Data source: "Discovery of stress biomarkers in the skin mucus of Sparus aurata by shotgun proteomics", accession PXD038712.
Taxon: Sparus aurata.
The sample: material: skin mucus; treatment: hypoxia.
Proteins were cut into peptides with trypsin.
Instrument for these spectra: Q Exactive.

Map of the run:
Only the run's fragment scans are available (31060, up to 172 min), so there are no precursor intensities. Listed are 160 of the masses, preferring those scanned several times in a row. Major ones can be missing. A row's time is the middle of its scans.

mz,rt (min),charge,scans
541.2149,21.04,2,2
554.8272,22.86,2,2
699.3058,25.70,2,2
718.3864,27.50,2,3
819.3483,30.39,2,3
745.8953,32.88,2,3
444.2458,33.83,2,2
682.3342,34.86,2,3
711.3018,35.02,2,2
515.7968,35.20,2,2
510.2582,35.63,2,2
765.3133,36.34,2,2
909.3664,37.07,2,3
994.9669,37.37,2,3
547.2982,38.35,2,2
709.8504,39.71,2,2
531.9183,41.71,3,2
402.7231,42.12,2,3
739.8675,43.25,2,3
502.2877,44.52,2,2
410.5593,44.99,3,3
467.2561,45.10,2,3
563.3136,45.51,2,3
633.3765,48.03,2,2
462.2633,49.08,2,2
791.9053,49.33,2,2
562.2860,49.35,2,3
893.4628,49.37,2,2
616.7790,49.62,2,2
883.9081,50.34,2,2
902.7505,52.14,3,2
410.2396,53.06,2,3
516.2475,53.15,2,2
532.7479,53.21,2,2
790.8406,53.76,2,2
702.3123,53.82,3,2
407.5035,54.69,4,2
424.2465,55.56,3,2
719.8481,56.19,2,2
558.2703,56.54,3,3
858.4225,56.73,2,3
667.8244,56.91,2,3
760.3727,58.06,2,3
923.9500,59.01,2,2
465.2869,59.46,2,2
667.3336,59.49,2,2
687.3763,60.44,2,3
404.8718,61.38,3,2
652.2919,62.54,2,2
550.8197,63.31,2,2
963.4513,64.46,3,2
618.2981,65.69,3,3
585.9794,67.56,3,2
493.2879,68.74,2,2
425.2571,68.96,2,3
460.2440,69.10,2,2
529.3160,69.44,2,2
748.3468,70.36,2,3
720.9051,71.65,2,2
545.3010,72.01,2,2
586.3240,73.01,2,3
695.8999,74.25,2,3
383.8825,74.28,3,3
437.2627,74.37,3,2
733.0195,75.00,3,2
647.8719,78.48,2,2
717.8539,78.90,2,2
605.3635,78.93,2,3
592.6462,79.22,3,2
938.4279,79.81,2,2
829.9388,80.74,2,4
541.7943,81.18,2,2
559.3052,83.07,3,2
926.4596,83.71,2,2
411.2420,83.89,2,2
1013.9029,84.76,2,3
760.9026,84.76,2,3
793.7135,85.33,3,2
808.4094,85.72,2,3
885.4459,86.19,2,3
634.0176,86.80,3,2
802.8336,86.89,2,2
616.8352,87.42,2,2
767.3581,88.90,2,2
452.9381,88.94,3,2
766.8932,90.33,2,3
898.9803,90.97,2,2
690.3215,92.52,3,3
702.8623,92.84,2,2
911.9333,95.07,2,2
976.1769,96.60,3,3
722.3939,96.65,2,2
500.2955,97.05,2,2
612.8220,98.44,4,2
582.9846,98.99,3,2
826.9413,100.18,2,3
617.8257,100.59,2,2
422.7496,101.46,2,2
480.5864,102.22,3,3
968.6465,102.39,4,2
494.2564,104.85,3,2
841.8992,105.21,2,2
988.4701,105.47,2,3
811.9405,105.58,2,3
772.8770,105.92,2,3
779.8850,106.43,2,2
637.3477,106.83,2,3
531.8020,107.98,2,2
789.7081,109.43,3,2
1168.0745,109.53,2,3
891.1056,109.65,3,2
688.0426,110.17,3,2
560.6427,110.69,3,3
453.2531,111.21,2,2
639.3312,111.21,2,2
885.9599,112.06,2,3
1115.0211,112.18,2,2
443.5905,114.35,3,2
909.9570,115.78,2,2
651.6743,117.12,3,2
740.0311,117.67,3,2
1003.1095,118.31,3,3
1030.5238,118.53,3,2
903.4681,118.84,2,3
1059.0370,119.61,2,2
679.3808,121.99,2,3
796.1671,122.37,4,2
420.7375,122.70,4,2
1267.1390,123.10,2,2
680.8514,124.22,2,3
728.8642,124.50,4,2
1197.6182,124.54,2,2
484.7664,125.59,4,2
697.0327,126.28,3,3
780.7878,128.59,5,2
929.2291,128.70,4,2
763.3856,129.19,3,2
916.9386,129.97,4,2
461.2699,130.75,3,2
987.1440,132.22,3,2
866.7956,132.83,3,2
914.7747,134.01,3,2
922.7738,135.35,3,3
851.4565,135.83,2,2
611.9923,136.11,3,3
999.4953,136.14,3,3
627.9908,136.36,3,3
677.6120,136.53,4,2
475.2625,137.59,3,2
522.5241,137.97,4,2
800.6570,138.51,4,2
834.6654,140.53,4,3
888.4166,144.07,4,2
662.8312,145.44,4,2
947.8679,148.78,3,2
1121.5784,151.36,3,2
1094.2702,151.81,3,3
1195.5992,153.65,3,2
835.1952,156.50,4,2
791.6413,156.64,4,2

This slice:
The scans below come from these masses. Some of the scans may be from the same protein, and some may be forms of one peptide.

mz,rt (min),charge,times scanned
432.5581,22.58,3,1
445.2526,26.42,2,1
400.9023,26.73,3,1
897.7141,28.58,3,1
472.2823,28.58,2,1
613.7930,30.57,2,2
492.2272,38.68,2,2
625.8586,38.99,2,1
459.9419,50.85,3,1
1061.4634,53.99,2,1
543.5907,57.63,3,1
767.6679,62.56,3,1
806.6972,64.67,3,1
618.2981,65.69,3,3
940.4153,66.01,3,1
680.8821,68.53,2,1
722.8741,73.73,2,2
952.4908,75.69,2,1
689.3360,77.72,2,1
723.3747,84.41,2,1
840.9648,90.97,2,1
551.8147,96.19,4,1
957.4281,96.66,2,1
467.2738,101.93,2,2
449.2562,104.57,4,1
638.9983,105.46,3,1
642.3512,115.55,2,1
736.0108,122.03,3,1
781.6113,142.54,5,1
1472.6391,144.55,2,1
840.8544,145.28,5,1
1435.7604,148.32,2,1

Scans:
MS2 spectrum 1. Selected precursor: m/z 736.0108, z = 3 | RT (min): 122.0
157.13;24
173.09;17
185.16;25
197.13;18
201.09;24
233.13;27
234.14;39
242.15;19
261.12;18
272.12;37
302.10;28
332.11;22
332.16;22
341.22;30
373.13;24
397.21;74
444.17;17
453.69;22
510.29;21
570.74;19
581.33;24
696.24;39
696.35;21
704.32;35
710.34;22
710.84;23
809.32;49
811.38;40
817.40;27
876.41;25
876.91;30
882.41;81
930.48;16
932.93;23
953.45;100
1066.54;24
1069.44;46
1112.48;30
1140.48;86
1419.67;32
Potential peptides:
  AAEATDDIPYAIAADDAIYSK + a sodium ion in place of a proton (+21.982 Da) (site open): probable, 90%
From: Protein disulfide-isomerase (P4HB, A0A671TLY7)
Identified fragments:
m/z 953.45: y9
m/z 1140.48: b11
m/z 882.41: y8
m/z 397.21: y3
m/z 809.32: b8
m/z 1069.44: b10
m/z 811.38: y7
m/z 696.24: b7
m/z 234.14: y2
m/z 272.12: b3
m/z 1112.48: a11
m/z 302.10: internal ADD
m/z 233.13: internal PY-CO
m/z 201.09: internal AE
m/z 373.13: internal AADD
m/z 581.33: y5
m/z 1066.54: y10
m/z 332.16: internal PYA
m/z 510.29: y4
m/z 696.35: y6
m/z 261.12: internal PY
m/z 173.09: internal AT

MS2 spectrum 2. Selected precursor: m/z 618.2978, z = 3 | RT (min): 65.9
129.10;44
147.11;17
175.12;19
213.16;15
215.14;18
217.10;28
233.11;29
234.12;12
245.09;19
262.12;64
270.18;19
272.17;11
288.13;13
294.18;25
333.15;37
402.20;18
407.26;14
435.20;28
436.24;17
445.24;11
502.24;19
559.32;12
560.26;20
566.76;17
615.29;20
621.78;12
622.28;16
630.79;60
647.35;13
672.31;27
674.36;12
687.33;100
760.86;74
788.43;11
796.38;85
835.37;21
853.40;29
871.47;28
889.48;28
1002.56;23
Potential peptides:
  FNAFIQEAESRPQC[Carbamidomethyl]R: confident, 99%
From: Rho guanine nucleotide exchange factor (GEF) 1 (arhgef1, A0A671WCT3)
Identified fragments:
m/z 687.33: y11²⁺
m/z 796.38: y13²⁺
m/z 760.86: y12²⁺
m/z 262.12: b2
m/z 630.79: y10²⁺
m/z 333.15: b3
m/z 853.40: y14²⁺
m/z 560.26: y4
m/z 245.09: b2-NH3
m/z 175.12: y1
m/z 502.24: y8²⁺
m/z 402.20: y6²⁺
m/z 566.76: y9²⁺
m/z 622.28: y10-NH3²⁺
m/z 234.12: a2
m/z 621.78: y10-H2O²⁺

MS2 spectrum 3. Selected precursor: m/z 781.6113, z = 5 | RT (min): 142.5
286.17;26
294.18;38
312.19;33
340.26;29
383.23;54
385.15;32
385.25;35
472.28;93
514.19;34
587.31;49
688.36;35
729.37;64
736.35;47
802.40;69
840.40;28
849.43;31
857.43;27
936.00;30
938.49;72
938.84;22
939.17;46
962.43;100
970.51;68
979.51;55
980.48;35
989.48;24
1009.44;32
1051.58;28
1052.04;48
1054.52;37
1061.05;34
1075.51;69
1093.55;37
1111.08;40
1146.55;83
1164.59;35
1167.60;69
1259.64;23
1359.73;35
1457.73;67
Potential peptides:
  LLIVTDPRADHQPLTEASYVNIPTIALC[Carbamidomethyl]NTDSPLR: probable, 90%
From: Small ribosomal subunit protein uS2 (rpsa, Q4QY71)
Identified fragments:
m/z 962.43: y8
m/z 472.28: y4
m/z 1146.55: y10
m/z 1075.51: y9
m/z 802.40: y7
m/z 1167.60: b21²⁺
m/z 970.51: b18-H2O²⁺
m/z 1457.73: y13
m/z 729.37: y13²⁺
m/z 979.51: b18²⁺
m/z 383.23: internal PTIA
m/z 587.31: y5
m/z 1052.04: b19-H2O²⁺
m/z 294.18: internal PLT-H2O
m/z 1359.73: b12
m/z 688.36: y6
m/z 385.25: y3
m/z 1061.05: b19²⁺
m/z 312.19: internal PLT
m/z 936.00: b17²⁺
m/z 340.26: b3
m/z 286.17: internal TIA
m/z 1259.64: y11

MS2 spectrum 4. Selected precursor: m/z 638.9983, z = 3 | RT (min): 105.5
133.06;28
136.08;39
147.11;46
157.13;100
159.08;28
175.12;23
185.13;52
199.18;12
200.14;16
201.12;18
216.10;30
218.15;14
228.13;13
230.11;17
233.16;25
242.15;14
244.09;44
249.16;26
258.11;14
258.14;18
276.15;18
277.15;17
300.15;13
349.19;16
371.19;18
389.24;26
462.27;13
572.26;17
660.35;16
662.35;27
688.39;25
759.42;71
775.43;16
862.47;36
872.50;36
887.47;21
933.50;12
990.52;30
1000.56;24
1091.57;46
Potential peptides:
  DQSQLTNQQLADAIIEK: confident, 99%
From: Rapunzel 4 (rpz4, A0A671W923)
Identified fragments:
m/z 759.42: y7
m/z 147.11: y1
m/z 244.09: b2
m/z 872.50: y8
m/z 216.10: a2
m/z 389.24: y3
m/z 688.39: y6
m/z 1000.56: y9
m/z 258.14: y2-H2O
m/z 371.19: internal LADA
m/z 276.15: y2
m/z 572.26: b5
m/z 258.11: internal ADA
m/z 300.15: internal LAD
Likely interfering peptide: AITGASLAEIMAK (2+, m/z 638.35): b2 185.13, y2 218.15, y3 349.19, y4 462.27, y6 662.35, y7 775.43, y8 862.47, y9 933.50, y10 990.52, y11 1091.57

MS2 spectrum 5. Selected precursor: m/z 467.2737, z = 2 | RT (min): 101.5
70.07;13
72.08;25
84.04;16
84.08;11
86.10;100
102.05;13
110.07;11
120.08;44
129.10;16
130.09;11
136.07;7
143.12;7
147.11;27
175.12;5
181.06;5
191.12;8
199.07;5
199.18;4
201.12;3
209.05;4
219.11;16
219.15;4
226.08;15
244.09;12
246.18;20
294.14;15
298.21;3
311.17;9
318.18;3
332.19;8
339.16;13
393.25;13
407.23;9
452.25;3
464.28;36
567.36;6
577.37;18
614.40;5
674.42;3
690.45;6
Potential peptides:
  ENLLAFVK: confident, 99%
From: Protein disulfide-isomerase (P4HB, A0A671TLY7)
Identified fragments:
m/z 86.10: L/I immonium
m/z 120.08: F immonium
m/z 464.28: y4
m/z 147.11: y1
m/z 72.08: V immonium
m/z 246.18: y2
m/z 577.37: y5
m/z 84.04: E-H2O immonium
m/z 219.11: internal AF
m/z 129.10: y1-H2O
m/z 226.08: b2-H2O
m/z 102.05: a1
m/z 393.25: y3
m/z 339.16: b3-H2O
m/z 244.09: b2
m/z 84.08: K-NH3 immonium
m/z 130.09: y1-NH3
m/z 191.12: internal AF-CO
m/z 332.19: internal LAF
m/z 690.45: y6
m/z 452.25: b4-H2O
m/z 298.21: internal LLA
m/z 318.18: internal AFV

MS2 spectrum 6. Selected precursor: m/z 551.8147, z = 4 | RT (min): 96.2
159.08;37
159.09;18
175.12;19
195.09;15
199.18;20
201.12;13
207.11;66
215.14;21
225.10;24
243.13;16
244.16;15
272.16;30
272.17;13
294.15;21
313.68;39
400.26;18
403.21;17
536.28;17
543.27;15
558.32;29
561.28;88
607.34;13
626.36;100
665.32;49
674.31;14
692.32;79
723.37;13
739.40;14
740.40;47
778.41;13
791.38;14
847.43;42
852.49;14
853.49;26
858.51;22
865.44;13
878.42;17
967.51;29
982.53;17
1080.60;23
Potential peptides:
  SALLAARPELTVELNPEKPR: confident, 99%
From: Selenoprotein H (A0A671UXY9)
Identified fragments:
m/z 626.36: y5
m/z 740.40: y6
m/z 313.68: y5²⁺
m/z 159.08: b2
m/z 272.16: b3
m/z 853.49: y7
m/z 175.12: y1
m/z 400.26: y3
m/z 982.53: y8
m/z 244.16: a3
m/z 607.34: y16³⁺
m/z 723.37: y6-NH3
m/z 272.17: y2
Likely interfering peptide: GHVIEEISVMGTPMR (3+, m/z 552.61): b2 195.09, b3 294.15, y3 403.21, b5 536.28, y5 561.28, b6 665.32, y6 692.32, b7 778.41, y7 791.38, b8 865.44, y8 878.42

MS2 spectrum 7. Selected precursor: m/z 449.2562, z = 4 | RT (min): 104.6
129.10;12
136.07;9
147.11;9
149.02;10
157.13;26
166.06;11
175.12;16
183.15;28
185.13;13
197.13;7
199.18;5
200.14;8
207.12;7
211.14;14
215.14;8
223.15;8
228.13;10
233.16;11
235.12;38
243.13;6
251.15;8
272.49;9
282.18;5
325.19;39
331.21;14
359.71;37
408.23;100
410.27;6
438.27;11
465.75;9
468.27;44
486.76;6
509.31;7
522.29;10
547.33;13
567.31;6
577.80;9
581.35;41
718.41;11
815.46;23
Potential peptides:
  LAPLNLEIDPHIHGVR: confident, 99%
From: Keratin 4 (LOC115583917, A0A671XAX9) (or a close relative)
Identified fragments:
m/z 408.23: y7²⁺
m/z 468.27: y4
m/z 581.35: y5
m/z 325.19: internal PLN
m/z 235.12: internal PH
m/z 359.71: y6²⁺
m/z 183.15: internal PL-CO
m/z 157.13: a2
m/z 815.46: y7
m/z 175.12: y1
m/z 331.21: y3
m/z 211.14: internal PL
m/z 185.13: b2
m/z 438.27: internal PLNL
m/z 718.41: y6
m/z 228.13: internal LN
m/z 522.29: y9²⁺
m/z 465.75: y8²⁺
m/z 272.49: y7³⁺
m/z 577.80: y10-H2O²⁺
m/z 251.15: internal HI
m/z 200.14: internal LN-CO
m/z 223.15: internal HI-CO
m/z 215.14: internal LE-CO
m/z 509.31: b5
m/z 207.12: internal PH-CO
m/z 567.31: internal PLNLE
m/z 243.13: internal LE
m/z 282.18: b3

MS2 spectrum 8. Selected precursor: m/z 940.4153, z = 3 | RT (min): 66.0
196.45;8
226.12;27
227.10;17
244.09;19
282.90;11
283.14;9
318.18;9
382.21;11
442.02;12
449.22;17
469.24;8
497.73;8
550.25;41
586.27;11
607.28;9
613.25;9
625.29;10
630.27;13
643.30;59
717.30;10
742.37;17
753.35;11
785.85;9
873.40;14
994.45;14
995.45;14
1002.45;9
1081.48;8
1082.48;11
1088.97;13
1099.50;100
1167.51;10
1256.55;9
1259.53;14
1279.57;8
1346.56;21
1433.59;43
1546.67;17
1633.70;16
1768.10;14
Potential peptides:
  SSSPQGVNQETASISSC[Carbamidomethyl]PEMVGHMGNK: confident, 99%
From: Connector enhancer of kinase suppressor of Ras 1 (cnksr1, A0A671VAN0)
Identified fragments:
m/z 1099.50: y10
m/z 643.30: b7
m/z 1433.59: y13
m/z 550.25: y10²⁺
m/z 226.12: internal PQ
m/z 1346.56: y12
m/z 244.09: b3-H2O
m/z 1546.67: y14
m/z 227.10: internal PE
m/z 449.22: y4
m/z 742.37: y7
m/z 1633.70: y15
m/z 873.40: y8
m/z 1259.53: y11
m/z 630.27: y11²⁺
m/z 1088.97: y20²⁺
m/z 586.27: y5
m/z 382.21: internal PQGV
m/z 625.29: b7-H2O
m/z 717.30: y13²⁺
m/z 283.14: internal PQG
m/z 1002.45: y9
m/z 318.18: y3
m/z 1279.57: y24²⁺

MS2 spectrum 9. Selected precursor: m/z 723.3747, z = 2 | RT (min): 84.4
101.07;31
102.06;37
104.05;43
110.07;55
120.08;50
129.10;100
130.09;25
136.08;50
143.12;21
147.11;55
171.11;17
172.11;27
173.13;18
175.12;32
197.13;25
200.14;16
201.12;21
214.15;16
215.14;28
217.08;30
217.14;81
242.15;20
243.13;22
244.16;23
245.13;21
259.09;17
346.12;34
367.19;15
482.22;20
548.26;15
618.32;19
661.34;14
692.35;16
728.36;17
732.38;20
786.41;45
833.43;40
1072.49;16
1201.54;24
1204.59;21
Potential peptides:
  QLEEITAINQMR: confident, 99%
From: ArfGAP with RhoGAP domain, ankyrin repeat and PH domain 1 (ARAP1, A0A671W7B6)
Identified fragments:
m/z 104.05: M immonium
m/z 833.43: y7
m/z 102.06: E immonium
m/z 175.12: y1
m/z 101.07: a1
m/z 1204.59: y10
m/z 482.22: b4-H2O
m/z 732.38: y6
m/z 242.15: b2
m/z 214.15: a2
m/z 548.26: y4
m/z 661.34: y5
Likely interfering peptide: MLEDTQFVDGYK (2+, m/z 723.34): y1 147.11, b2 245.13, y3 367.19, y6 728.36, y9 1072.49, y10 1201.54

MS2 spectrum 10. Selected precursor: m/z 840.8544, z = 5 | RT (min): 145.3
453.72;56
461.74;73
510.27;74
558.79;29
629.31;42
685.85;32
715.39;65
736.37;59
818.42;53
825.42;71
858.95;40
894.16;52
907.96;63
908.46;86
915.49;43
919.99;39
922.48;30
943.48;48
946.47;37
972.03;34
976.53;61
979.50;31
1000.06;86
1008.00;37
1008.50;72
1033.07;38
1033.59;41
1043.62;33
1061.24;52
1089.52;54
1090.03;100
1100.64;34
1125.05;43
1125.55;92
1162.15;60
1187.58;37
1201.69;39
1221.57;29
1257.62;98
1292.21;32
Potential peptides:
  YSPLHNLPPPPYSGPPYPAVLLLTADHDDRVVPLHTLK: probable, 90%
From: Prolyl endopeptidase (LOC115579481, A0A671VWZ2)
Identified fragments:
m/z 510.27: b9²⁺
m/z 461.74: b8²⁺
m/z 1008.50: b28³⁺
m/z 825.42: b7
m/z 715.39: y12²⁺
m/z 1162.15: y21²⁺
m/z 1061.24: y29³⁺
m/z 894.16: y24³⁺
m/z 915.49: y16²⁺
m/z 858.95: y15²⁺
m/z 972.03: y17²⁺
m/z 1292.21: y23²⁺
m/z 922.48: b8
m/z 558.79: b10²⁺

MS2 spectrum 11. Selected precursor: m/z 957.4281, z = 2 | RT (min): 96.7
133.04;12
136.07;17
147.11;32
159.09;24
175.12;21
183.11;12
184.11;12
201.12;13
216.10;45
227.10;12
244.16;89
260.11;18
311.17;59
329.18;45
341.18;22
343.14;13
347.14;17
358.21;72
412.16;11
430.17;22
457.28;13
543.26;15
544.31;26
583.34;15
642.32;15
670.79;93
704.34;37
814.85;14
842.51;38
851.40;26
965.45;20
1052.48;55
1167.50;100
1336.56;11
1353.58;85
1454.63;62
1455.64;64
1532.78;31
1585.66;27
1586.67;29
Potential peptides:
  ISQMTWDSNFC[Carbamidomethyl]SVNPK: confident, 99%
From: Coronin (coro1a, A0A671Y936)
Identified fragments:
m/z 1167.50: y10
m/z 244.16: y2
m/z 1353.58: y11
m/z 358.21: y3
m/z 1455.64: y12 iso1
m/z 1454.63: y12
m/z 311.17: b3-H2O
m/z 1052.48: y9
m/z 216.10: internal SQ
m/z 329.18: b3
m/z 704.34: y6
m/z 147.11: y1
m/z 1586.67: y13 iso1
m/z 1585.66: y13
m/z 544.31: y5
m/z 851.40: y7
m/z 159.09: W immonium
m/z 341.18: y3-NH3
m/z 965.45: y8
m/z 260.11: internal QM
m/z 347.14: internal SQM
m/z 543.26: b5-H2O
m/z 457.28: y4
m/z 201.12: b2
m/z 133.04: C(cam) immonium
m/z 183.11: b2-H2O
m/z 1336.56: y11-NH3

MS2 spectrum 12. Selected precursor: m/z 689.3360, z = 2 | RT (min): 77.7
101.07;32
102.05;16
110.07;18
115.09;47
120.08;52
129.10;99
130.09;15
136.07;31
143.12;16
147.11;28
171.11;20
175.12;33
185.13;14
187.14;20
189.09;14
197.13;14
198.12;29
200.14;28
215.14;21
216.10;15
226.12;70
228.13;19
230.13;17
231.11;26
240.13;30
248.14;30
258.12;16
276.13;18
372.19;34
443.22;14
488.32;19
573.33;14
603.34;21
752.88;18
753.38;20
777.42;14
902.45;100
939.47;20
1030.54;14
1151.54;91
Potential peptides:
  NLDM[Oxidation]DSIVAEVR: likely, 65%
  something else: unlikely, 35%
From: Keratin 4 (LOC115583917, A0A671XAX9) (or a close relative), if the peptide is right
Identified fragments:
m/z 175.12: y1
m/z 200.14: a2
m/z 228.13: b2
m/z 102.05: E immonium
m/z 573.33: y5

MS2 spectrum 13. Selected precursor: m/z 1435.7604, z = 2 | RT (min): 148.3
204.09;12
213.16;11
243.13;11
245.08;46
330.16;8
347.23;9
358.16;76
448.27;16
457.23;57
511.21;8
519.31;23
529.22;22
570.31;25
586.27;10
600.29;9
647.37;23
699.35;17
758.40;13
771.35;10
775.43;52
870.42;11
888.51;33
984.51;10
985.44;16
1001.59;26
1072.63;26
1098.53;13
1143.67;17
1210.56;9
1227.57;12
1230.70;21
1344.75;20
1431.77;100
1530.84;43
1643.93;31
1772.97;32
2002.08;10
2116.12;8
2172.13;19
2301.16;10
Potential peptides:
  DELVLEGNDIELVSNSAALIQQATTVK: confident, 99%
From: Large ribosomal subunit protein uL6 (RPL9, A0A671TGX5)
Identified fragments:
m/z 1431.77: y14
m/z 358.16: b3
m/z 457.23: b4
m/z 775.43: y7
m/z 245.08: b2
m/z 1530.84: y15
m/z 888.51: y8
m/z 1772.97: y17
m/z 1643.93: y16
m/z 1072.63: y10
m/z 1001.59: y9
m/z 570.31: b5
m/z 519.31: y5
m/z 647.37: y6
m/z 1230.70: y12
m/z 1344.75: y13
m/z 2172.13: y21
m/z 1143.67: y11
m/z 699.35: b6
m/z 985.44: b9
m/z 448.27: y4
m/z 758.40: y7-NH3
m/z 1098.53: b10
m/z 1227.57: b11
m/z 870.42: b8
m/z 213.16: internal LV
m/z 243.13: internal EL
m/z 347.23: y3
m/z 330.16: a3

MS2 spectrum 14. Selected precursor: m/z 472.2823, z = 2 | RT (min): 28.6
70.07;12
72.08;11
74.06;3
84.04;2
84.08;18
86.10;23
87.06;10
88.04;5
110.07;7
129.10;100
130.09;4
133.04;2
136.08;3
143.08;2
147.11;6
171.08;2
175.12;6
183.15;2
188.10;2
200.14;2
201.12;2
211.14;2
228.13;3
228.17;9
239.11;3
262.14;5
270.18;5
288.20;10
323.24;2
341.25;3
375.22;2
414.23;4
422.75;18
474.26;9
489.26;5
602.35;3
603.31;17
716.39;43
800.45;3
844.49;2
Potential peptides:
  VKLEGELR: confident, 99%
From: Keratin 4 (LOC115583917, A0A671XAX9) (or a close relative)
Identified fragments:
m/z 716.39: y6
m/z 86.10: L/I immonium
m/z 422.75: y7²⁺
m/z 84.08: K-NH3 immonium
m/z 603.31: y5
m/z 72.08: V immonium
m/z 288.20: y2
m/z 228.17: b2
m/z 474.26: y4
m/z 175.12: y1
m/z 414.23: y7-NH3²⁺
m/z 341.25: b3
m/z 844.49: y7
m/z 84.04: E-H2O immonium
m/z 323.24: b3-H2O
m/z 211.14: b2-NH3
Likely interfering peptide: NTTHC[Carbamidomethyl]PTINLDK (3+, m/z 471.90): y1 147.11, y2 262.14, y3 375.22, y4 489.26, y5 602.35, y7 800.45

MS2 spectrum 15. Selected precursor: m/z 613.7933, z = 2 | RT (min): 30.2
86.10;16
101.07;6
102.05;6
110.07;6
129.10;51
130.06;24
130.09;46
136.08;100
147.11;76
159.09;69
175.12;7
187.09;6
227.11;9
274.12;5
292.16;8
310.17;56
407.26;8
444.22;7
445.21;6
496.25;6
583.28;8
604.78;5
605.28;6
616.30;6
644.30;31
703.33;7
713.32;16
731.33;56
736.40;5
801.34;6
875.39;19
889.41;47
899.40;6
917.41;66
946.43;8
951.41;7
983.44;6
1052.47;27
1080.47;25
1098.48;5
Potential peptides:
  SRAEAESWYK: confident, 99%
From: Keratin 4 (LOC115583917, A0A671XAX9) (or a close relative)
Identified fragments:
m/z 136.08: Y immonium
m/z 147.11: y1
m/z 159.09: W immonium
m/z 917.41: b8
m/z 310.17: y2
m/z 731.33: b7
m/z 129.10: y1-H2O
m/z 889.41: a8
m/z 130.09: y1-NH3
m/z 644.30: b6
m/z 1052.47: a9
m/z 1080.47: b9
m/z 713.32: b7-H2O
m/z 227.11: b2-NH3
m/z 292.16: y2-H2O
m/z 583.28: y4
m/z 703.33: a7
m/z 444.22: b4
m/z 496.25: y3
m/z 102.05: E immonium
m/z 616.30: a6
m/z 605.28: prec-NH3²⁺
m/z 899.40: b8-H2O
m/z 983.44: y8
m/z 274.12: internal SW
m/z 604.78: prec-H2O²⁺

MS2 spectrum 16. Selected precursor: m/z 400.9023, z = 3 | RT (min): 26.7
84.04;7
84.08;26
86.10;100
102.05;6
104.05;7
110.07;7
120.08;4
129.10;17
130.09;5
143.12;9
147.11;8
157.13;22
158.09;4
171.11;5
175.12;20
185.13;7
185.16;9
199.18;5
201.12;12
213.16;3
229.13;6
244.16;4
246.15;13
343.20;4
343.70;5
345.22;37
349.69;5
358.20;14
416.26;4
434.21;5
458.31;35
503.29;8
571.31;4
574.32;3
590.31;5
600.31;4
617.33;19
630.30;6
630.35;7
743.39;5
Potential peptides:
  KKEDEILVAR: confident, 99%
From: Chromobox homolog 5 (HP1 alpha homolog, Drosophila) (CBX5, A0A671X7B4)
Identified fragments:
m/z 86.10: L/I immonium
m/z 345.22: y3
m/z 458.31: y4
m/z 84.08: K-NH3 immonium
m/z 175.12: y1
m/z 129.10: b2²⁺
m/z 358.20: y9³⁺
m/z 246.15: y2
m/z 185.16: internal LV-CO
m/z 143.12: internal VA-CO
m/z 84.04: E-H2O immonium
m/z 102.05: E immonium
m/z 630.30: b5
m/z 229.13: y2-NH3
m/z 743.39: b6
m/z 171.11: internal VA
m/z 158.09: y1-NH3
m/z 213.16: internal LV

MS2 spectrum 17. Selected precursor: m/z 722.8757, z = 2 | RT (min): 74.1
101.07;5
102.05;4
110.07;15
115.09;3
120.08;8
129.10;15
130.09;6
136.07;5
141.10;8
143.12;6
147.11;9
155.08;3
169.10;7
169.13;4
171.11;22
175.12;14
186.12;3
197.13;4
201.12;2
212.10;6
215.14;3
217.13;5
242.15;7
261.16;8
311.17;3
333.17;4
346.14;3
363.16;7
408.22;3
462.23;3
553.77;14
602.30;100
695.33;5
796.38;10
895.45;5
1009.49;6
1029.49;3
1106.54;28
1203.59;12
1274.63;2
Potential peptides:
  VAAPPNVTYELDR: confident, 99%
From: Rho guanine nucleotide exchange factor (GEF) 1 (arhgef1, A0A671WCT3)
Identified fragments:
m/z 602.30: y10²⁺
m/z 1106.54: y9
m/z 171.11: b2
m/z 553.77: y9²⁺
m/z 175.12: y1
m/z 1203.59: y10
m/z 796.38: y6
m/z 141.10: internal AP-CO
m/z 242.15: b3
m/z 169.10: internal AP
m/z 212.10: internal PN
m/z 143.12: a2
m/z 1009.49: y8
m/z 895.45: y7
m/z 695.33: y5
m/z 136.07: Y immonium
m/z 102.05: E immonium
m/z 408.22: internal PPNV
m/z 311.17: internal PNV
m/z 201.12: internal VT
m/z 1274.63: y11

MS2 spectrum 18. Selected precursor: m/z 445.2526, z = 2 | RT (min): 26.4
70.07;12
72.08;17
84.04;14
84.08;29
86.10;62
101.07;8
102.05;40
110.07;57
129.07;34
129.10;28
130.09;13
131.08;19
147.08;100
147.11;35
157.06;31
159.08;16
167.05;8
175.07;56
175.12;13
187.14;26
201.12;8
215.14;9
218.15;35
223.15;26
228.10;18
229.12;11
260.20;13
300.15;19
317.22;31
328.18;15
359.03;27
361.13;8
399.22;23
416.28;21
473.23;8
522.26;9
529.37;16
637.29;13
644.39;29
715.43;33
Potential peptides:
  SSADIVVAK: confident, 99%
From: Protein disulfide-isomerase (P4HB, A0A671TLY7)
Identified fragments:
m/z 147.08: a2
m/z 86.10: L/I immonium
m/z 175.07: b2
m/z 218.15: y2
m/z 147.11: y1
m/z 715.43: y7
m/z 157.06: b2-H2O
m/z 317.22: y3
m/z 84.08: K-NH3 immonium
m/z 644.39: y6
m/z 129.10: y1-H2O
m/z 399.22: internal ADIV
m/z 416.28: y4
m/z 300.15: internal ADI
m/z 131.08: internal SA-CO
m/z 228.10: b3-H2O
m/z 72.08: V immonium
m/z 529.37: y5
m/z 159.08: internal SA
m/z 328.18: internal DIV
m/z 130.09: y1-NH3
m/z 229.12: internal DI
m/z 201.12: y2-NH3
m/z 361.13: b4

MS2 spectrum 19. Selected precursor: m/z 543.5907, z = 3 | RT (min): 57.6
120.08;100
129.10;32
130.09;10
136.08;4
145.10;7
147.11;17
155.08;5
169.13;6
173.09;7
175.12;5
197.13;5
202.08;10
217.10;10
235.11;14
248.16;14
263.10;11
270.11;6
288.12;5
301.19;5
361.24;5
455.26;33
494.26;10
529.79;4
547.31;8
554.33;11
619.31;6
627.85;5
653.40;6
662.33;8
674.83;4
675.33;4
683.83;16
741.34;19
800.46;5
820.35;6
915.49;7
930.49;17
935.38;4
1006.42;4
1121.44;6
Potential peptides:
  FDEGRNTFDGELTK: confident, 99%
From: Protein disulfide-isomerase (P4HB, A0A671TLY7)
Identified fragments:
m/z 120.08: F immonium
m/z 129.10: y1-H2O
m/z 741.34: y13²⁺
m/z 147.11: y1
m/z 683.83: y12²⁺
m/z 248.16: y2
m/z 235.11: a2
m/z 263.10: b2
m/z 130.09: y1-NH3
m/z 547.31: y5
m/z 662.33: y6
m/z 820.35: b7
m/z 619.31: y11²⁺
m/z 361.24: y3
m/z 675.33: y12-H2O²⁺ iso1
m/z 674.83: y12-H2O²⁺

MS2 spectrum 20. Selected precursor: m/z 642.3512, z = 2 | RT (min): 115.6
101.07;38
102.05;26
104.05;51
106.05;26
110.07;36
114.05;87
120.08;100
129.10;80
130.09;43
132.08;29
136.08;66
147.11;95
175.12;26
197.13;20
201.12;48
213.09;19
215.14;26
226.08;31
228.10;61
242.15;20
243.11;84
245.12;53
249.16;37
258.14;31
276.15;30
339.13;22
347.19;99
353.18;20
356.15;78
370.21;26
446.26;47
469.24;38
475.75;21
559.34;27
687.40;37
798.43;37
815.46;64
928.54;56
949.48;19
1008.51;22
Potential peptides:
  [Acetyl]-ANQLQQLVAEK: confident, 99%
From: Rapunzel 4 (rpz4, A0A671W923)
Identified fragments:
m/z 347.19: y3
m/z 147.11: y1
m/z 114.05: b1
m/z 243.11: internal NQ
m/z 129.10: y1-H2O
m/z 356.15: b3
m/z 815.46: y7
m/z 228.10: b2
m/z 928.54: y8
m/z 446.26: y4
m/z 130.09: y1-NH3
m/z 469.24: b4
m/z 101.07: Q immonium
m/z 687.40: y6
m/z 798.43: y7-NH3
m/z 258.14: y2-H2O
m/z 276.15: y2
m/z 559.34: y5
m/z 102.05: E immonium
m/z 370.21: internal QLQ
m/z 339.13: b3-NH3
m/z 242.15: internal QL

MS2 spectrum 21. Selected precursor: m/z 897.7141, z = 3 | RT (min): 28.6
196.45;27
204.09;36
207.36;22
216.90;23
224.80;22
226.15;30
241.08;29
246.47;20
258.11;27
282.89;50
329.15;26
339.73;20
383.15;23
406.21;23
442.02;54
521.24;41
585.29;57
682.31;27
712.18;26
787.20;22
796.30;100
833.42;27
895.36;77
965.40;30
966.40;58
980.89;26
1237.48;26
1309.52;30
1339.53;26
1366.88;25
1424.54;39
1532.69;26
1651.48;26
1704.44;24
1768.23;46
Potential peptides: unidentified

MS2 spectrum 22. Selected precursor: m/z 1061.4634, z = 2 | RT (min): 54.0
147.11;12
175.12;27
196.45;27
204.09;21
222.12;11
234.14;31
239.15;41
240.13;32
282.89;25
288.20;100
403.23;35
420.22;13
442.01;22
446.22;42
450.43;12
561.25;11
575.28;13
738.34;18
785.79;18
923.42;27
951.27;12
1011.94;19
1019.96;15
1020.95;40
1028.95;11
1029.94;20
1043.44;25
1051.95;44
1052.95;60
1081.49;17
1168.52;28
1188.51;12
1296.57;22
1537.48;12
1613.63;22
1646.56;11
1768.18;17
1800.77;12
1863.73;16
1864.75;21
Potential peptides:
  QKYEEM[Oxidation]QSSAGQYGDDLR via the M+1 peak: confident, 99%
From: Keratin 4 (LOC115583917, A0A671XAX9) (or a close relative)
Identified fragments:
m/z 288.20: y2
m/z 1051.95: prec-H2O²⁺
m/z 239.15: b2-H2O
m/z 403.23: y3
m/z 240.13: b2-NH3
m/z 1168.52: y11
m/z 175.12: y1
m/z 923.42: y8
m/z 1296.57: y12
m/z 1864.75: y16
m/z 738.34: y6
m/z 1081.49: y10
m/z 575.28: y5
m/z 420.22: b3
m/z 1028.95: prec-CH4SO²⁺

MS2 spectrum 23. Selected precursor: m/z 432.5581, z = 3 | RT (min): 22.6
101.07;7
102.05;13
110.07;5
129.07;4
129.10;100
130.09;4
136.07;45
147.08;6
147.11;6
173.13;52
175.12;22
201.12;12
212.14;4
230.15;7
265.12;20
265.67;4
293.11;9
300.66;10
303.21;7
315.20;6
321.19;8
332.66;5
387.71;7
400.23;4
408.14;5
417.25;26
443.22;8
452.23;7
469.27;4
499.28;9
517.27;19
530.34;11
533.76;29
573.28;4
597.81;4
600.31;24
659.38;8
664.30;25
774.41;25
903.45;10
Potential peptides:
  TKYEDEINKR: confident, 99%
From: Keratin 4 (LOC115583917, A0A671XAX9) (or a close relative)
Identified fragments:
m/z 136.07: Y immonium
m/z 533.76: y8²⁺
m/z 417.25: y3
m/z 774.41: y6
m/z 175.12: y1
m/z 265.12: internal YE-CO
m/z 102.05: E immonium
m/z 530.34: y4
m/z 903.45: y7
m/z 293.11: internal YE
m/z 443.22: y7-H2O²⁺
m/z 659.38: y5
m/z 321.19: y5-H2O²⁺
m/z 387.71: y6²⁺
m/z 230.15: b2
m/z 452.23: y7²⁺
m/z 303.21: y2
m/z 408.14: internal YED
m/z 400.23: y3-NH3
m/z 597.81: y9²⁺
m/z 265.67: y4²⁺
m/z 212.14: b2-H2O

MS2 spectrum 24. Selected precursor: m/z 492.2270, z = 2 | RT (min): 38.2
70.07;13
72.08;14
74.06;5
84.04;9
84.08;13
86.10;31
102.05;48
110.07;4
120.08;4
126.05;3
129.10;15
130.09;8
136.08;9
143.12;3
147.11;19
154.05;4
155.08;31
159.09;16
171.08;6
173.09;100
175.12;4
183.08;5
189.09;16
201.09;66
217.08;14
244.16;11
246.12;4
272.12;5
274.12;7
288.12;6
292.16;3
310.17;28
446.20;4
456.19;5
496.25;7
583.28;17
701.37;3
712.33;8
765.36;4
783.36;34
Compared with scan 15, this peptide measures about 243.13 Da lighter. Recurring here: scan 15's y1, y2, y3 and y4. Shifted by that mass: that scan's b4 to 201.09 (b2 here).
Potential peptides:
  AEAESWYK: confident, 99%
From: Keratin 4 (LOC115583917, A0A671XAX9) (or a close relative)
Identified fragments:
m/z 173.09: a2
m/z 201.09: b2
m/z 102.05: E immonium
m/z 783.36: y6
m/z 310.17: y2
m/z 147.11: y1
m/z 583.28: y4
m/z 189.09: internal ES-CO
m/z 159.09: W immonium
m/z 129.10: y1-H2O
m/z 217.08: internal ES
m/z 84.08: K-NH3 immonium
m/z 84.04: E-H2O immonium
m/z 136.08: Y immonium
m/z 130.09: y1-NH3
m/z 712.33: y5
m/z 274.12: internal SW
m/z 496.25: y3
m/z 288.12: internal AES
m/z 183.08: b2-H2O
m/z 272.12: b3
m/z 246.12: internal SW-CO
m/z 292.16: y2-H2O

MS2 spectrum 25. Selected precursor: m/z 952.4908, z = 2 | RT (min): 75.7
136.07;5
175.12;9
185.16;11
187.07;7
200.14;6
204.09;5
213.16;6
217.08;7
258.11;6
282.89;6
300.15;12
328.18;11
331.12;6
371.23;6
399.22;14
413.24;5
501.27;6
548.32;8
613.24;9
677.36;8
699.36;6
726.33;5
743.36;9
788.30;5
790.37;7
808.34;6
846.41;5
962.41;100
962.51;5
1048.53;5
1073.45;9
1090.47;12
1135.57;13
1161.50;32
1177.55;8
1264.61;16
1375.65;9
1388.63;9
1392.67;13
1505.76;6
Potential peptides:
  LVDALQESSANVESWKK: confident, 99%
From: Homer scaffold protein 2 (HOMER2, A0A671Y710)
Identified fragments:
m/z 1264.61: y11
m/z 399.22: b4
m/z 1392.67: y12
m/z 1135.57: y10
m/z 300.15: internal DAL
m/z 328.18: b3
m/z 185.16: a2
m/z 1375.65: y12-NH3
m/z 677.36: y5
m/z 548.32: y4
m/z 213.16: b2
m/z 1505.76: y13
m/z 371.23: a4
m/z 846.41: y15²⁺
m/z 1048.53: y9

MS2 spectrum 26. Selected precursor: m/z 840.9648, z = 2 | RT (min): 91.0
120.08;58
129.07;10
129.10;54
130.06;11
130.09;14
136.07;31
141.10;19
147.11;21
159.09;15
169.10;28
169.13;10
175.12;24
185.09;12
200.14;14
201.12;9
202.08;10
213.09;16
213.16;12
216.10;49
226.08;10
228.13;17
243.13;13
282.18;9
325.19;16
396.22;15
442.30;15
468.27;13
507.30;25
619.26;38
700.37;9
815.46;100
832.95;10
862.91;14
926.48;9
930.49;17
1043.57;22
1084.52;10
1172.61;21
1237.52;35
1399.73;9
Relative to scan 7, the neutral mass is about 113.08 Da lighter. Shared peaks include scan 7's y1, y4 and y7. Moved by the same mass: scan 7's b3 to 169.10 (b2 here), b5 to 396.22 (b4 here).
Potential peptides:
  APLNLEIDPHIHGVR: confident, 99%
From: Keratin 4 (LOC115583917, A0A671XAX9) (or a close relative)
Identified fragments:
m/z 815.46: y7
m/z 169.10: b2
m/z 175.12: y1
m/z 1043.57: y9
m/z 1172.61: y10
m/z 141.10: a2
m/z 930.49: y8
m/z 325.19: internal PLN
m/z 396.22: b4
m/z 468.27: y4
m/z 282.18: b3
m/z 700.37: y12²⁺
m/z 1399.73: y12

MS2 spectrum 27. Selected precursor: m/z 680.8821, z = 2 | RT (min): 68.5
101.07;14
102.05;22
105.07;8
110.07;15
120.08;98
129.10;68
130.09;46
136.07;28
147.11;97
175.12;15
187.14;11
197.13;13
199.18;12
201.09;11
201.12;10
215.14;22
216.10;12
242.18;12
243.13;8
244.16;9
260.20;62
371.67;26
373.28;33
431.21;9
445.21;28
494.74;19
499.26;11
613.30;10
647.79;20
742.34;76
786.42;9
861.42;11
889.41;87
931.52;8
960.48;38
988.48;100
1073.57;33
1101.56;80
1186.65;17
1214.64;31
Potential peptides:
  RAAAENEFVLLK: confident, 99%
From: Keratin 4 (LOC115583917, A0A671XAX9) (or a close relative)
Identified fragments:
m/z 988.48: b9
m/z 120.08: F immonium
m/z 147.11: y1
m/z 889.41: b8
m/z 1101.56: b10
m/z 742.34: b7
m/z 129.10: y1-H2O
m/z 260.20: y2
m/z 130.09: y1-NH3
m/z 960.48: a9
m/z 1073.57: a10
m/z 373.28: y3
m/z 1214.64: b11
m/z 445.21: b8²⁺
m/z 371.67: b7²⁺
m/z 102.05: E immonium
m/z 494.74: b9²⁺
m/z 1186.65: y11-H2O
m/z 242.18: y2-H2O
m/z 499.26: b5
m/z 861.42: a8
m/z 201.09: internal AE
m/z 613.30: b6

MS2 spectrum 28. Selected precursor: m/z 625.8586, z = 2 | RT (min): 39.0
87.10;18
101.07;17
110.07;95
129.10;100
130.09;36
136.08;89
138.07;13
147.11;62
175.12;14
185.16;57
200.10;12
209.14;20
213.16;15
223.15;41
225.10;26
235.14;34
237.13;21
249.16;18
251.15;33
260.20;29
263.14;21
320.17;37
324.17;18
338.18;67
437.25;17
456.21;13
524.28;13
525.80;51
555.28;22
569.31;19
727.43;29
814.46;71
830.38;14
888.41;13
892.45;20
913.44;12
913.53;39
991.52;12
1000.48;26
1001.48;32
Potential peptides:
  ISHVSPEAAVLK: confident, 99%
From: Homer scaffold protein 2 (HOMER2, A0A671Y710)
Identified fragments:
m/z 129.10: y1-H2O
m/z 110.07: H immonium
m/z 814.46: y8
m/z 338.18: b3
m/z 147.11: y1
m/z 185.16: internal VL-CO
m/z 525.80: y10²⁺
m/z 913.53: y9
m/z 320.17: b3-H2O
m/z 130.09: y1-NH3
m/z 260.20: y2
m/z 727.43: y7
m/z 225.10: internal SH
m/z 237.13: internal HV
m/z 209.14: internal HV-CO
m/z 892.45: b9
m/z 569.31: y11²⁺
m/z 324.17: internal SHV
m/z 437.25: b4
m/z 213.16: internal VL
m/z 524.28: b5
m/z 991.52: b10

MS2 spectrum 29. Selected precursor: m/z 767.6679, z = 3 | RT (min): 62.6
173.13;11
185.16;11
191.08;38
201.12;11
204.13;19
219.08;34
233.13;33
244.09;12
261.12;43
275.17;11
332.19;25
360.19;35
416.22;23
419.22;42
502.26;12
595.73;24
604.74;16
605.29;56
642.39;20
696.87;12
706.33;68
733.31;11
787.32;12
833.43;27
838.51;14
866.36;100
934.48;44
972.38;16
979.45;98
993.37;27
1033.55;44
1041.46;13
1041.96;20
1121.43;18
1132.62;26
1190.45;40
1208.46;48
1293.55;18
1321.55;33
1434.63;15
Potential peptides: not identified
Some peaks fit a peptide that may have been co-isolated: AAPYVVTGSVDQTVK (2+, m/z 767.91): b5 502.26, y8 833.43, y9 934.48, y10 1033.55, y11 1132.62

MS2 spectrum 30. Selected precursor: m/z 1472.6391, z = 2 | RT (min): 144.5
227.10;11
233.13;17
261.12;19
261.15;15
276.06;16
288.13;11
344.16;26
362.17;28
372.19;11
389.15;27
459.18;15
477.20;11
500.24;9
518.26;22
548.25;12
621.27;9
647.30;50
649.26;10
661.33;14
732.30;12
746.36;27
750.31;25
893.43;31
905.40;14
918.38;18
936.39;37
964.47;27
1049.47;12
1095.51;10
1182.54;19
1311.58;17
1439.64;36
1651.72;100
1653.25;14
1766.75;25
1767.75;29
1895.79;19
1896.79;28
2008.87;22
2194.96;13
Potential peptides:
  IC[Carbamidomethyl]DPYTWLEDPDGAESMAFVEEQNK: confident, 99%
From: Prolyl endopeptidase (LOC115579481, A0A671VWZ2)
Identified fragments:
m/z 1651.72: y15
m/z 647.30: y5
m/z 936.39: b7
m/z 1439.64: y13
m/z 893.43: y7
m/z 1767.75: y16 iso1
m/z 1896.79: y17 iso1
m/z 362.17: internal PYT
m/z 389.15: b3
m/z 746.36: y6
m/z 964.47: y8
m/z 344.16: internal PYT-H2O
m/z 750.31: b6
m/z 1766.75: y16
m/z 2008.87: y18
m/z 518.26: y4
m/z 1895.79: y17
m/z 1182.54: y10
m/z 261.12: internal PY
m/z 918.38: b7-H2O
m/z 1311.58: y11
m/z 233.13: internal PY-CO
m/z 276.06: internal C[Carbamidomethyl]D
m/z 261.15: y2
m/z 661.33: internal PYTWL
m/z 2194.96: y19
m/z 732.30: b6-H2O
m/z 1049.47: b8
m/z 548.25: internal PYTW
m/z 372.19: y3-NH3
m/z 288.13: internal TW
m/z 477.20: internal DPYT
m/z 649.26: b5
m/z 1095.51: y9
m/z 621.27: a5
m/z 500.24: y4-H2O

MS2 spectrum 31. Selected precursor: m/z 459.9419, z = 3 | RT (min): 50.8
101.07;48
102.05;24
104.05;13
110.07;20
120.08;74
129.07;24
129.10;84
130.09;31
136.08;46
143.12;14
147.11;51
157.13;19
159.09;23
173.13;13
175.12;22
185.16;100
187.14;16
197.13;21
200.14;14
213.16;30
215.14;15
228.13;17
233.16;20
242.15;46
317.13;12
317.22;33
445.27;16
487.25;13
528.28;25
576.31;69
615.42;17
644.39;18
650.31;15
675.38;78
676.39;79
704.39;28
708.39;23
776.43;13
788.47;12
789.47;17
Potential peptides:
  KSDGVYIINLKK: probable, 90%
From: Small ribosomal subunit protein uS2 (rpsa, Q4QY71)
Identified fragments:
m/z 129.10: y1-H2O
m/z 147.11: y1
m/z 136.08: Y immonium
m/z 130.09: y1-NH3
m/z 615.42: y5
m/z 650.31: b6
m/z 487.25: b5

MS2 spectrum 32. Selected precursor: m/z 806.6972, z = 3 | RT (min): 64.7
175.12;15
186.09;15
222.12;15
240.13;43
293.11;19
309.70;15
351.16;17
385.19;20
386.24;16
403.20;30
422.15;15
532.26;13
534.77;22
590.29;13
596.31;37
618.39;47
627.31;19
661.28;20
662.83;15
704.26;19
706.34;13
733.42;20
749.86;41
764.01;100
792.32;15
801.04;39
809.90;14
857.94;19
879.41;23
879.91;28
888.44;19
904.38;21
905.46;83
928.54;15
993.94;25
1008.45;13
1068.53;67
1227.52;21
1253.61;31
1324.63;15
Potential peptides:
  [Gln->pyro-Glu]-QKYEEMQSSAGQYGDDLRTTK: confident, 99%
From: Keratin 4 (LOC115583917, A0A671XAX9) (or a close relative)
Identified fragments:
m/z 905.46: y8
m/z 1068.53: y9
m/z 618.39: y5
m/z 240.13: b2
m/z 749.86: y14²⁺
m/z 1253.61: y11
m/z 403.20: b3
m/z 879.91: y16²⁺ iso1
m/z 879.41: y16²⁺
m/z 534.77: y9²⁺
m/z 661.28: b5
m/z 733.42: y6
m/z 385.19: b3-H2O
m/z 293.11: internal YE
m/z 627.31: y11²⁺
m/z 888.44: y8-NH3
m/z 1324.63: y12
m/z 309.70: y5²⁺
m/z 792.32: b6
m/z 662.83: y12²⁺
m/z 186.09: internal GQ
m/z 222.12: b2-H2O
m/z 422.15: internal YEE
m/z 1008.45: y18²⁺
m/z 590.29: y10-NH3²⁺
m/z 706.34: y13²⁺

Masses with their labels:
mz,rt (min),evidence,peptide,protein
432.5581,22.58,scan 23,TKYEDEINKR,Keratin 4 (A0A671XAX9) (or a close relative)
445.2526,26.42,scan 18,SSADIVVAK,P4HB
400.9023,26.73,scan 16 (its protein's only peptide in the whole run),KKEDEILVAR,CBX5 (rests on one peptide)
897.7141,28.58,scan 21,unlabelled,-
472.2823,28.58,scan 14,VKLEGELR,Keratin 4 (A0A671XAX9) (or a close relative)
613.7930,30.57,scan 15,SRAEAESWYK,Keratin 4 (A0A671XAX9) (or a close relative)
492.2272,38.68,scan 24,AEAESWYK,Keratin 4 (A0A671XAX9) (or a close relative)
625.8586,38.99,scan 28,ISHVSPEAAVLK,HOMER2
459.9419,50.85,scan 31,KSDGVYIINLKK,rpsa
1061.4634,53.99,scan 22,QKYEEM[Oxidation]QSSAGQYGDDLR via the M+1 peak,Keratin 4 (A0A671XAX9) (or a close relative)
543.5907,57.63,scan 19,FDEGRNTFDGELTK,P4HB
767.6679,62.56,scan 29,unlabelled,-
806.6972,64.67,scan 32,[Gln->pyro-Glu]-QKYEEMQSSAGQYGDDLRTTK,Keratin 4 (A0A671XAX9) (or a close relative)
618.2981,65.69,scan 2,FNAFIQEAESRPQC[Carbamidomethyl]R,arhgef1
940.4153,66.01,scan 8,SSSPQGVNQETASISSC[Carbamidomethyl]PEMVGHMGNK,cnksr1
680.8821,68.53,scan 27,RAAAENEFVLLK,Keratin 4 (A0A671XAX9) (or a close relative)
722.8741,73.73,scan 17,VAAPPNVTYELDR,arhgef1
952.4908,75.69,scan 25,LVDALQESSANVESWKK,HOMER2
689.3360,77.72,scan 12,NLDM[Oxidation]DSIVAEVR (uncertain),"Keratin 4 (A0A671XAX9) (or a close relative), if the peptide is right"
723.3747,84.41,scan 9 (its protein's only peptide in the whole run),QLEEITAINQMR,ARAP1 (rests on one peptide)
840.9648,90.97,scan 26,APLNLEIDPHIHGVR,Keratin 4 (A0A671XAX9) (or a close relative)
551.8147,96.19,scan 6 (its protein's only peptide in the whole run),SALLAARPELTVELNPEKPR,Selenoprotein H (A0A671UXY9) (rests on one peptide)
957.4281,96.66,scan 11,ISQMTWDSNFC[Carbamidomethyl]SVNPK,coro1a
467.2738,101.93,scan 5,ENLLAFVK,P4HB
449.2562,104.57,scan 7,LAPLNLEIDPHIHGVR,Keratin 4 (A0A671XAX9) (or a close relative)
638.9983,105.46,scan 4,DQSQLTNQQLADAIIEK,rpz4
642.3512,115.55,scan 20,[Acetyl]-ANQLQQLVAEK,rpz4
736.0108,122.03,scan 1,"AAEATDDIPYAIAADDAIYSK, carrying a sodium ion in place of a proton (+21.982 Da) at an undetermined site",P4HB
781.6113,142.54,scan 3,LLIVTDPRADHQPLTEASYVNIPTIALC[Carbamidomethyl]NTDSPLR,rpsa
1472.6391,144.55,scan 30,IC[Carbamidomethyl]DPYTWLEDPDGAESMAFVEEQNK,Prolyl endopeptidase (A0A671VWZ2)
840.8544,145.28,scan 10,YSPLHNLPPPPYSGPPYPAVLLLTADHDDRVVPLHTLK,Prolyl endopeptidase (A0A671VWZ2)
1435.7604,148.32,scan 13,DELVLEGNDIELVSNSAALIQQATTVK,RPL9

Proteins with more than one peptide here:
- Scans 1, 5, 18 and 19: 4 peptides of Protein disulfide-isomerase (P4HB, A0A671TLY7). These scans cover residues 173-193, 207-228 and 414-422 of its 513 residues.
- Scans 2 and 17: 2 peptides of Rho guanine nucleotide exchange factor (GEF) 1 (arhgef1, A0A671WCT3). These scans cover residues 159-171 and 685-699 of its 1127 residues.
- Scans 3 and 31: 2 peptides of Small ribosomal subunit protein uS2 (rpsa, Q4QY71). These scans cover residues 42-53 and 121-155 of its 304 residues.
- Scans 4 and 20: 2 peptides of Rapunzel 4 (rpz4, A0A671W923). These scans cover residues 2-12 and 247-263 of its 391 residues.
- Scans 7, 14, 15, 22, 23, 24, 26, 27 and 32: 9 peptides of Keratin 4 (LOC115583917, A0A671XAX9). These scans cover residues 94-109, 180-187, 198-218 and 295-325 of its 484 residues. Scan 12 may belong here too.
- Scans 10 and 30: 2 peptides of Prolyl endopeptidase (LOC115579481, A0A671VWZ2). These scans cover residues 24-48 and 614-651 of its 710 residues.
- Scans 25 and 28: 2 peptides of Homer scaffold protein 2 (HOMER2, A0A671Y710). These scans cover residues 164-175 and 209-225 of its 366 residues.